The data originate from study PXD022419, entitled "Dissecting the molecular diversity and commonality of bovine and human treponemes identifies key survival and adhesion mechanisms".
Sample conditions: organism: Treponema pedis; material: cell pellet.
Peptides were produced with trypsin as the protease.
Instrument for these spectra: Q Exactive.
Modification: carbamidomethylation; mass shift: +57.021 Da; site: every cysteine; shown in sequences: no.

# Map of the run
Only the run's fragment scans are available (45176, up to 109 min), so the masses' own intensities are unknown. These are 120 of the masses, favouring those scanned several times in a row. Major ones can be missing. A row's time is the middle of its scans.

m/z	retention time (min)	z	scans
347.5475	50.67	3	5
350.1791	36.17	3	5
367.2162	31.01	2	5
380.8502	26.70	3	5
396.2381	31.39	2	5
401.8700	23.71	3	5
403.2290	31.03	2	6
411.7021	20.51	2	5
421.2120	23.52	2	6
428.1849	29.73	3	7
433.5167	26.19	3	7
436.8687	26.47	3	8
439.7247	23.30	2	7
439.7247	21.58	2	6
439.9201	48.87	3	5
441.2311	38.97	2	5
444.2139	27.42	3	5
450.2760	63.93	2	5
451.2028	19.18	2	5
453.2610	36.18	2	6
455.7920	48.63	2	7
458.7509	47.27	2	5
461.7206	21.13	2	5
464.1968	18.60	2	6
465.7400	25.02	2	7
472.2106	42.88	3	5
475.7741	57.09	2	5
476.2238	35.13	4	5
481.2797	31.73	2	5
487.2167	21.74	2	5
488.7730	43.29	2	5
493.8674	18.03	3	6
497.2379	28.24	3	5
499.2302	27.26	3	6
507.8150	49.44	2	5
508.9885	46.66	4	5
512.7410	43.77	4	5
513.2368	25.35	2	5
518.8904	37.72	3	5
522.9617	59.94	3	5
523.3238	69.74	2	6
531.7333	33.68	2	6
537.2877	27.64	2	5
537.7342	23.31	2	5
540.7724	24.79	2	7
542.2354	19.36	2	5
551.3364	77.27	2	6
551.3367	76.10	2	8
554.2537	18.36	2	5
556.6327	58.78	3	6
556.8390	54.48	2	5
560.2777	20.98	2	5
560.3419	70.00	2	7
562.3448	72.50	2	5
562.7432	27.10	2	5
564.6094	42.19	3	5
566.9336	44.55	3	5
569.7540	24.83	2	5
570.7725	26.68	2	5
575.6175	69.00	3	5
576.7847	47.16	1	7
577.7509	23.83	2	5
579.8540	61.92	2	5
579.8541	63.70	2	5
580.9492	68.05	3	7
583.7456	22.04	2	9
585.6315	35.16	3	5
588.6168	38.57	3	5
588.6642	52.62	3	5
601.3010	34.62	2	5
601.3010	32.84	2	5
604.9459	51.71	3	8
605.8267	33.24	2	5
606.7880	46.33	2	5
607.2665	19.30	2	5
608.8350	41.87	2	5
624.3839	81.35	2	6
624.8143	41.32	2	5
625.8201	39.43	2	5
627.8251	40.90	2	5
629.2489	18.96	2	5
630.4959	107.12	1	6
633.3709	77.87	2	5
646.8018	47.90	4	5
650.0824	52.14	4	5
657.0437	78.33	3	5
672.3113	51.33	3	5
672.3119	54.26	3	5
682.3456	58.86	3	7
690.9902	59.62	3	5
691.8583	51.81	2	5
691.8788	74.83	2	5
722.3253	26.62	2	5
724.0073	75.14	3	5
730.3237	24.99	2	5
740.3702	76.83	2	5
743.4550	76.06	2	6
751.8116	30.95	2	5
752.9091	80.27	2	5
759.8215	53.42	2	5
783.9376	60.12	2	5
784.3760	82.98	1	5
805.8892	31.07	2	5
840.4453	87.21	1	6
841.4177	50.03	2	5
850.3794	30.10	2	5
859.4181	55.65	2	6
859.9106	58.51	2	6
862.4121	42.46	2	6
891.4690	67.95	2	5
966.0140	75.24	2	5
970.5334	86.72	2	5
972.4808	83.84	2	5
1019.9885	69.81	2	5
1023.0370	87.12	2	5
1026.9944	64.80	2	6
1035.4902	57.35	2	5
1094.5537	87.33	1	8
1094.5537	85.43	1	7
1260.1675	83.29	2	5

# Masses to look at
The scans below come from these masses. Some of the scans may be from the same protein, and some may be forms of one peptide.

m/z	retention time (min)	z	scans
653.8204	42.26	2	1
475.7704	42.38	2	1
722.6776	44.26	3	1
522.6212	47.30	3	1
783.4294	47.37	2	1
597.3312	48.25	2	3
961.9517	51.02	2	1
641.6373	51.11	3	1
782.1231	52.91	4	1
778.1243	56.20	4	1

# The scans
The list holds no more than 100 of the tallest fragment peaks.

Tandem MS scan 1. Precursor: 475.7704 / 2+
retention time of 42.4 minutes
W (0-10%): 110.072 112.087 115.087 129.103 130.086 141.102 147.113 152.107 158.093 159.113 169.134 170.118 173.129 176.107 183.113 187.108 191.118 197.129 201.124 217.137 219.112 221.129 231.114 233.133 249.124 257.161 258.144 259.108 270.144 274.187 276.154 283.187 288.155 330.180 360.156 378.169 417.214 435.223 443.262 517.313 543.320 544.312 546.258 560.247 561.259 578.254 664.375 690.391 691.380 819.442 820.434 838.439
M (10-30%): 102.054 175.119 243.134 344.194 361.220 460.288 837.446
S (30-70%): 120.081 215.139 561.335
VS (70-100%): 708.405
Identified fragments:
175.119	y1 +R
274.187	y2 +V
361.220	y3 +S
460.288	y4 +V
561.335	y5 +T
708.405	y6 +F
837.446	y7 +E
243.134	b2 +LE
158.093	y1-NH3
257.161	y2-NH3
344.194	y3-NH3
443.262	y4-NH3
543.320	y5-H2O
544.312	y5-NH3
690.391	y6-H2O
691.380	y6-NH3
819.442	y7-H2O
215.139	a2
159.113	int(VS-CO)
173.129	int(TV-CO)
183.113	int(TV-H2O)
187.108	int(VS)
201.124	int(TV)
221.129	int(FT-CO)
231.114	int(FT-H2O)
249.124	int(FT)
270.144	int(TVS-H2O)
288.155	int(TVS)
360.156	int(EFT-H2O)
378.169	int(EFT)
435.223	int(FTVS)
102.054	E immonium
112.087	R-NH3 immonium
120.081	F immonium
Interpretation: LEFTVSVR
Probability: 0.99
From: Cytosol non-specific dipeptidase (TPE_1481, S6A3Z7, Treponema pedis)

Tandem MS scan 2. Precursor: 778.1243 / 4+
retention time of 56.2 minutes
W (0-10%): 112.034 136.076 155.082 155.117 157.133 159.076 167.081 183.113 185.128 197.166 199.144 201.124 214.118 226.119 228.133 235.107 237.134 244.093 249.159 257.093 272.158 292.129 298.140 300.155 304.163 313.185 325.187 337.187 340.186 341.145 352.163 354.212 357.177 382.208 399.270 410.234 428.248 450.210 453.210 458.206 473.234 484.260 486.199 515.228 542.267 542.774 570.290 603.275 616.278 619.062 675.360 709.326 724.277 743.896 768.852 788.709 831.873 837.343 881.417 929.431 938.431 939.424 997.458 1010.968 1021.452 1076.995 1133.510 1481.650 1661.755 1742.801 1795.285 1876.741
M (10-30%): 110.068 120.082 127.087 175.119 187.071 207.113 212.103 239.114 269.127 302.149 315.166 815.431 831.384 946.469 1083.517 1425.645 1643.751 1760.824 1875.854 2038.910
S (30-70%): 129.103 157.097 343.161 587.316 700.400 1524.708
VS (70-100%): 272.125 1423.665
Identified fragments:
175.119	y1 +R
304.163	y2 +E
587.316	y5 +PSV
700.400	y6 +I
815.431	y7 +D
946.469	y8 +M
1083.517	y9 +H
542.267	y9(2+)
1423.665	y12 +PNE
1524.708	y13 +T
1661.755	y14 +H
831.384	y14(2+)
1760.824	y15 +V
1875.854	y16 +D
938.431	y16(2+)
2038.910	y17 +Y
157.097	b2 +GV
272.125	b3 +D
343.161	b4 +A
473.234	y4-NH3
570.290	y5-NH3
929.431	y8-NH3
1643.751	y14-H2O
1742.801	y15-H2O
1010.968	y17-H2O(2+)
129.103	a2
315.166	a4
127.087	int(GP-CO)
155.082	int(GP)
157.133	int(AI-CO)
159.076	int(DA-CO)
183.113	int(IS-H2O)
185.128	int(AI)
187.071	int(DA)
201.124	int(IS)
207.113	int(SF-CO)
212.103	int(PN)
228.133	int(NL)
235.107	int(SF)
237.134	int(VH)
239.114	int(HT)
244.093	int(NE)
292.129	int(SFG)
300.155	int(DAI)
302.149	int(FGP)
325.187	int(PNL)
341.145	int(PNE)
352.163	int(DVH)
382.208	int(GPNL)
450.210	int(HTPN)
453.210	int(DVHT)
515.228	int(YDVH)
603.275	int(PNLYD)
724.277	int(PNEHMD)
120.082	F immonium
136.076	Y immonium
Interpretation: GVDAISFGPNLYDVHTPNEHMDIPSVER
Probability: 0.99
From: Cytosol non-specific dipeptidase (TPE_1481, S6A3Z7, Treponema pedis)

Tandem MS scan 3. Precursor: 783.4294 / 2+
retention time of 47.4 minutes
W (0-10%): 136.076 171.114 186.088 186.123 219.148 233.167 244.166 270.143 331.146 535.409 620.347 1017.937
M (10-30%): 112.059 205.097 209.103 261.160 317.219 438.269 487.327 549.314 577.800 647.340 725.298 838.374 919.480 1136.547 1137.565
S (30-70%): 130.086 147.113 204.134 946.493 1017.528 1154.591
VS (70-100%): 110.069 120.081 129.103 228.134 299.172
Identified fragments:
147.113	y1 +K
204.134	y2 +G
317.219	y3 +L
487.327	y5 +GL
946.493	y9
1017.528	y10 +A
1154.591	y11 +H
577.800	y11(2+)
228.134	b2 +IN
299.172	b3 +A
549.314	b5 +IH
620.347	b6 +A
1136.547	b11
129.103	y1-H2O
130.086	y1-NH3
186.123	y2-H2O
1137.565	y11-NH3
171.114	int(GL)
186.088	int(NA)
209.103	int(HA)
331.146	int(CGL)
110.069	H immonium
Interpretation: INAIHAGLECGLLGK
Probability: 0.99
From: Cytosol non-specific dipeptidase (TPE_1481, S6A3Z7, Treponema pedis)

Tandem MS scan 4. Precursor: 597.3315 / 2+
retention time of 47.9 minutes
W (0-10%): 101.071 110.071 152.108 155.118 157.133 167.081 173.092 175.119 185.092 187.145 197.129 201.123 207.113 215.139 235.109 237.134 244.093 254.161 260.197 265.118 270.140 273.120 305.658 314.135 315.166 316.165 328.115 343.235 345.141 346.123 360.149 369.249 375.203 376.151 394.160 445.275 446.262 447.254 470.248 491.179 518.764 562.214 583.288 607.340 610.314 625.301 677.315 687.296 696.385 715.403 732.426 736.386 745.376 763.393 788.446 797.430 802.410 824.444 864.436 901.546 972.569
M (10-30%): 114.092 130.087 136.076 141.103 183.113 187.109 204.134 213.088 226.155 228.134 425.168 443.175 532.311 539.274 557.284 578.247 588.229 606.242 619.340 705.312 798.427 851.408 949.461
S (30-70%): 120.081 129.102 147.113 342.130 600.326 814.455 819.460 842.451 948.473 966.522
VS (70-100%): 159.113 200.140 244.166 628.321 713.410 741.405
Identified fragments:
147.113	y1 +K
260.197	y2 +L
445.275	y4 +GQ
532.311	y5 +S
619.340	y6 +S
732.426	y7 +I
819.460	y8 +S
966.522	y9 +F
228.134	b2 +NL
375.203	b3 +F
129.102	y1-H2O
130.087	y1-NH3
715.403	y7-NH3
200.140	a2
273.120	int(SGQ)
360.149	int(SSGQ)
101.071	Q immonium
120.081	F immonium
Interpretation: NLFSISSGQLK
Probability: 0.99
From: Polymer-forming cytoskeletal protein (TPE_1426, S6A3X0, Treponema pedis)

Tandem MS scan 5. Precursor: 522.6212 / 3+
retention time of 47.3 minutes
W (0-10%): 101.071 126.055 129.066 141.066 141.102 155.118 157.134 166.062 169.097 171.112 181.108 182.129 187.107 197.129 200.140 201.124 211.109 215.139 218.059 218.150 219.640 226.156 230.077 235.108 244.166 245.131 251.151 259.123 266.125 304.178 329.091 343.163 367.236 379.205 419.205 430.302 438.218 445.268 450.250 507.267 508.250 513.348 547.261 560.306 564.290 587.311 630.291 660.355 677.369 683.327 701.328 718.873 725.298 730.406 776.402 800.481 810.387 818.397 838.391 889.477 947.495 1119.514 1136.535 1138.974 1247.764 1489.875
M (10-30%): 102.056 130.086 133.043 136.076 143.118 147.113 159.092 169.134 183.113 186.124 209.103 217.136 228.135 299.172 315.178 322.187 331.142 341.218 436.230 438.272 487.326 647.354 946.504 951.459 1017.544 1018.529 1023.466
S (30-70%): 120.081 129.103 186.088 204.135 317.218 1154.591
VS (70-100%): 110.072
The same neutral mass as scan 3, at another charge and at about the same time. The peaks in common include that scan's b3, y1, y2, y3, y5, y9, y10 and y11.
Identified fragments:
147.113	y1 +K
204.135	y2 +G
317.218	y3 +L
430.302	y4 +L
487.326	y5 +G
244.166	y5(2+)
647.354	y6 +C
776.402	y7 +E
889.477	y8 +L
946.504	y9 +G
1017.544	y10 +A
1154.591	y11 +H
228.135	b2 +IN
299.172	b3 +A
677.369	b7
129.103	y1-H2O
130.086	y1-NH3
186.124	y2-H2O
187.107	y2-NH3
211.109	b2-NH3
660.355	b7-NH3
1119.514	b11-NH3
200.140	a2
101.071	int(AG-CO)
129.066	int(AG)
143.118	int(GL-CO)
171.112	int(GL)
181.108	int(HA-CO)
186.088	int(NA)
209.103	int(HA)
218.059	int(CG)
251.151	int(IH)
266.125	int(HAG)
322.187	int(AIH)
331.142	int(CGL)
341.218	int(GLLG)
436.230	int(NAIH)
102.056	E immonium
110.072	H immonium
133.043	C(cam) immonium
Interpretation: INAIHAGLECGLLGK
Probability: 0.99
From: Cytosol non-specific dipeptidase (TPE_1481, S6A3Z7, Treponema pedis)

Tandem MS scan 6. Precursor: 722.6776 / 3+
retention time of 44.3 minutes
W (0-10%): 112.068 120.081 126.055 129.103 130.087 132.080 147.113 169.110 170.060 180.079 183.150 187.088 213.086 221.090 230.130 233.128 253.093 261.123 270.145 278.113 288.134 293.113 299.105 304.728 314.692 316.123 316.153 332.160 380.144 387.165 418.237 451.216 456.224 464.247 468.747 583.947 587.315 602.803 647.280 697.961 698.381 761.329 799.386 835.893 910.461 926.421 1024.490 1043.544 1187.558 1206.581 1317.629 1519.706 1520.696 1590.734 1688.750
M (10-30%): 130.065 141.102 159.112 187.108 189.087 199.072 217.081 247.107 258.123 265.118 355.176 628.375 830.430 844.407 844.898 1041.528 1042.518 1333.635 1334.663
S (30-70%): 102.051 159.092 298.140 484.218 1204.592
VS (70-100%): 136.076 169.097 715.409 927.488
Identified fragments:
147.113	y1 +K
418.237	y3 +RD
628.375	y5 +PI
314.692	y5(2+)
715.409	y6 +S
830.430	y7 +D
927.488	y8 +P
464.247	y8(2+)
1041.528	y9 +N
1204.592	y10 +Y
602.803	y10(2+)
1333.635	y11 +E
1519.706	y12 +W
1590.734	y13 +A
844.407	y14(2+) +P
187.108	b2 +VS
316.153	b3 +E
129.103	y1-H2O
130.087	y1-NH3
698.381	y6-NH3
910.461	y8-NH3
1024.490	y9-NH3
1187.558	y10-NH3
835.893	y14-NH3(2+)
169.097	b2-H2O
298.140	b3-H2O
159.112	a2
189.087	int(SE-CO)
199.072	int(SE-H2O)
213.086	int(PD)
217.081	int(SE)
230.130	int(AW-CO)
233.128	int(YP-CO)
258.123	int(AW)
261.123	int(YP)
265.118	int(EY-CO)
278.113	int(YN)
293.113	int(EY)
332.160	int(YPA)
355.176	int(PAW)
380.144	int(SEY)
387.165	int(AWE)
484.218	int(PAWE)
647.280	int(PAWEY)
136.076	Y immonium
159.092	W immonium
1520.696	y12+i
Interpretation: VSEYPAWEYNPDSPIRDK
Probability: 0.99
From: Cytosol non-specific dipeptidase (TPE_1481, S6A3Z7, Treponema pedis)

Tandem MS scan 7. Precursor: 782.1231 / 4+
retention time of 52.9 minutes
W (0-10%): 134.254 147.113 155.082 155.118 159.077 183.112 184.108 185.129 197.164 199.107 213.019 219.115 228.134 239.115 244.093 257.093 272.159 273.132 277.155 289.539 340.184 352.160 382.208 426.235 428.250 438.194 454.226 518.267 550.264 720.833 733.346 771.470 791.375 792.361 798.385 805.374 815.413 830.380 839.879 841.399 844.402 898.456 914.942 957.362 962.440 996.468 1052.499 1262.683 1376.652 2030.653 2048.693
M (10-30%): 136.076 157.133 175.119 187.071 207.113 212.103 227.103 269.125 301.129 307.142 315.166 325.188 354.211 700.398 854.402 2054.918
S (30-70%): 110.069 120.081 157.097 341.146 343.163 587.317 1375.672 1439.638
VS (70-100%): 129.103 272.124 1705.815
Compared with scan 2, the neutral mass is about 16.00 Da heavier. The peaks in common include that scan's b2, b3, b4, y1, y5 and y6. Shifted by that mass, divided by the ion's charge: scan 2's y9(2+) to 550.264, y17 to 2054.918.
Identified fragments:
175.119	y1 +R
587.317	y5
700.398	y6 +I
550.264	y9(2+) +HM(+15.99)D
2054.918	y17
157.097	b2 +GV
272.124	b3 +D
343.163	b4 +A
898.456	y8-CH4SO
518.267	y9-CH4SO(2+)
830.380	y14-H2O(2+)
129.103	a2
315.166	a4
155.082	int(GP)
157.133	int(AI-CO)
159.077	int(DA-CO)
184.108	int(PN-CO)
185.129	int(AI)
187.071	int(DA)
199.107	int(TP)
212.103	int(PN)
228.134	int(NL)
239.115	int(HT)
244.093	int(NE)
269.125	int(GPN)
272.159	int(AIS)
277.155	int(LY)
325.188	int(PNL)
341.146	int(PNE)
352.160	int(DVH)
382.208	int(GPNL)
110.069	H immonium
120.081	F immonium
136.076	Y immonium
Interpretation: GVDAISFGPNLYDVHTPNEHM(+15.99)DIPSVER
Probability: 0.90
From: Cytosol non-specific dipeptidase (TPE_1481, S6A3Z7, Treponema pedis)

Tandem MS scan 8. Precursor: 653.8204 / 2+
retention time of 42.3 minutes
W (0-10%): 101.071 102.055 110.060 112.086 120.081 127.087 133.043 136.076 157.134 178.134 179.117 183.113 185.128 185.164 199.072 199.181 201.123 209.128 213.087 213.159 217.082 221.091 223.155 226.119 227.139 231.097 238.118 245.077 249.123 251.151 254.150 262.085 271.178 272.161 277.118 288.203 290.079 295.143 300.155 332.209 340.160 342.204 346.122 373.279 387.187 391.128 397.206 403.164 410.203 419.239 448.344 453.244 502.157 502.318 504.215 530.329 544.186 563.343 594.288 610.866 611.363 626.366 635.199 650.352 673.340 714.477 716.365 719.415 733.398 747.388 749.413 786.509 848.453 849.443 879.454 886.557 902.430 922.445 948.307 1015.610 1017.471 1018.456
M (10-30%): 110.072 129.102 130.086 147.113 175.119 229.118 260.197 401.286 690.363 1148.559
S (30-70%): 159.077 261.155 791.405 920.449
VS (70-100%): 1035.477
Identified fragments:
175.119	y1 +R
288.203	y2 +I
401.286	y3 +I
530.329	y4 +E
690.363	y5 +C
791.405	y6 +T
920.449	y7 +E
1035.477	y8 +D
1148.559	y9 +L
159.077	b2 +SA
272.161	b3 +L
387.187	b4 +D
271.178	y2-NH3
902.430	y7-H2O
1017.471	y8-H2O
1018.456	y8-NH3
254.150	b3-H2O
157.134	int(AL-CO)
185.128	int(AL)
201.123	int(LD-CO)
213.087	int(ET-H2O)
217.082	int(DE-CO)
229.118	int(LD)
231.097	int(ET)
245.077	int(DE)
262.085	int(TC)
290.079	int(CE)
300.155	int(ALD)
346.122	int(DET)
391.128	int(ETC)
403.164	int(CEI)
504.215	int(TCEI)
102.055	E immonium
112.086	R-NH3 immonium
133.043	C(cam) immonium
Interpretation: SALDETCEIIR
Probability: 0.99
From: Cytosol non-specific dipeptidase (TPE_1481, S6A3Z7, Treponema pedis)

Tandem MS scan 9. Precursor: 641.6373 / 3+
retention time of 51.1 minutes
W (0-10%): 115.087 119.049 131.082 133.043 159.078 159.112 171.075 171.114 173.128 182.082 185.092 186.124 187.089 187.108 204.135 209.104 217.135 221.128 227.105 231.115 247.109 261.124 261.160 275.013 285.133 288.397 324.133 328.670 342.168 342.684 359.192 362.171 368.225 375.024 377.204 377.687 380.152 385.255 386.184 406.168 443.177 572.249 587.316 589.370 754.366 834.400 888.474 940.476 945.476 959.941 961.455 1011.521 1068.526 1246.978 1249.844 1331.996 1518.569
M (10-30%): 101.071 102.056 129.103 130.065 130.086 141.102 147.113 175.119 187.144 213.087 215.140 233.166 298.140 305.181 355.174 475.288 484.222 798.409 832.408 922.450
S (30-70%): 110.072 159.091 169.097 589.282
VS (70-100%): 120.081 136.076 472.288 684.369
Compared with scan 6, the neutral mass is about 243.12 Da lighter. Shared peaks include scan 6's b2. Shifted by that mass: that scan's y3 to 175.119 (y1 here), y5 to 385.255 (y3 here), y6 to 472.288 (y4 here), y7 to 587.316 (y5 here), y8 to 684.369 (y6 here).
Identified fragments:
175.119	y1 +R
385.255	y3 +PI
472.288	y4 +S
587.316	y5 +D
684.369	y6 +P
342.684	y6(2+)
798.409	y7 +N
187.108	b2 +VS
368.225	y3-NH3
169.097	b2-H2O
298.140	b3-H2O
159.112	a2
355.174	int(PAW)
484.222	int(PAWE)
102.056	E immonium
136.076	Y immonium
159.091	W immonium
Interpretation: VSEYPAWEYNPDSPIR
Probability: 0.99
From: Cytosol non-specific dipeptidase (TPE_1481, S6A3Z7, Treponema pedis)

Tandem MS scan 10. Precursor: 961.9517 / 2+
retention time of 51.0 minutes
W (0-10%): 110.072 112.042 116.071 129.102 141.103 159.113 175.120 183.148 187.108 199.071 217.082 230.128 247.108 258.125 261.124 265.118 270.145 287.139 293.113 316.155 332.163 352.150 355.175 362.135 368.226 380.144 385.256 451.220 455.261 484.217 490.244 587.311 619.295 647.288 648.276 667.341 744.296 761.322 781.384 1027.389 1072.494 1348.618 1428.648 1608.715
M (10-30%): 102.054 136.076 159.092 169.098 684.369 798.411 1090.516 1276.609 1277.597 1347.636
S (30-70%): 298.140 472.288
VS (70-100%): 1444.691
The same neutral mass as scan 9, in a different charge state and at about the same time. Recurring here: scan 9's b2, y1, y3, y4, y5, y6 and y7.
Identified fragments:
175.120	y1 +R
385.256	y3 +PI
472.288	y4 +S
587.311	y5 +D
684.369	y6 +P
798.411	y7 +N
1090.516	y9 +EY
1276.609	y10 +W
1347.636	y11 +A
1444.691	y12 +P
187.108	b2 +VS
316.155	b3 +E
368.226	y3-NH3
455.261	y4-NH3
667.341	y6-NH3
781.384	y7-NH3
1072.494	y9-H2O
169.098	b2-H2O
298.140	b3-H2O
159.113	a2
199.071	int(SE-H2O)
217.082	int(SE)
230.128	int(AW-CO)
258.125	int(AW)
261.124	int(YP)
265.118	int(EY-CO)
293.113	int(EY)
332.163	int(YPA)
355.175	int(PAW)
362.135	int(SEY-H2O)
380.144	int(SEY)
484.217	int(PAWE)
647.288	int(PAWEY)
761.322	int(PAWEYN)
102.054	E immonium
136.076	Y immonium
159.092	W immonium
Interpretation: VSEYPAWEYNPDSPIR
Probability: 0.99
From: Cytosol non-specific dipeptidase (TPE_1481, S6A3Z7, Treponema pedis)

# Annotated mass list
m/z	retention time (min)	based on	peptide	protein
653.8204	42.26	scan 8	SALDETCEIIR	Cytosol non-specific dipeptidase (S6A3Z7)
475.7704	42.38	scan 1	LEFTVSVR	Cytosol non-specific dipeptidase (S6A3Z7)
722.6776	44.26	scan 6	VSEYPAWEYNPDSPIRDK	Cytosol non-specific dipeptidase (S6A3Z7)
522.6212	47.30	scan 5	INAIHAGLECGLLGK	Cytosol non-specific dipeptidase (S6A3Z7)
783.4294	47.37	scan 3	INAIHAGLECGLLGK	Cytosol non-specific dipeptidase (S6A3Z7)
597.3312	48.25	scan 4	NLFSISSGQLK	Polymer-forming cytoskeletal protein (S6A3X0)
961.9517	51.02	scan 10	VSEYPAWEYNPDSPIR	Cytosol non-specific dipeptidase (S6A3Z7)
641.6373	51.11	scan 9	VSEYPAWEYNPDSPIR	Cytosol non-specific dipeptidase (S6A3Z7)
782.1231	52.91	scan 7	GVDAISFGPNLYDVHTPNEHM(+15.99)DIPSVER	Cytosol non-specific dipeptidase (S6A3Z7)
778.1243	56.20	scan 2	GVDAISFGPNLYDVHTPNEHMDIPSVER	Cytosol non-specific dipeptidase (S6A3Z7)

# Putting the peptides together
- Scans 1, 2, 3, 5, 6, 7, 8, 9 and 10: 6 peptides of Cytosol non-specific dipeptidase (TPE_1481, S6A3Z7, Treponema pedis). These scans cover residues 355-362, 367-377, 390-407, 422-436 and 440-467 of its 481 residues.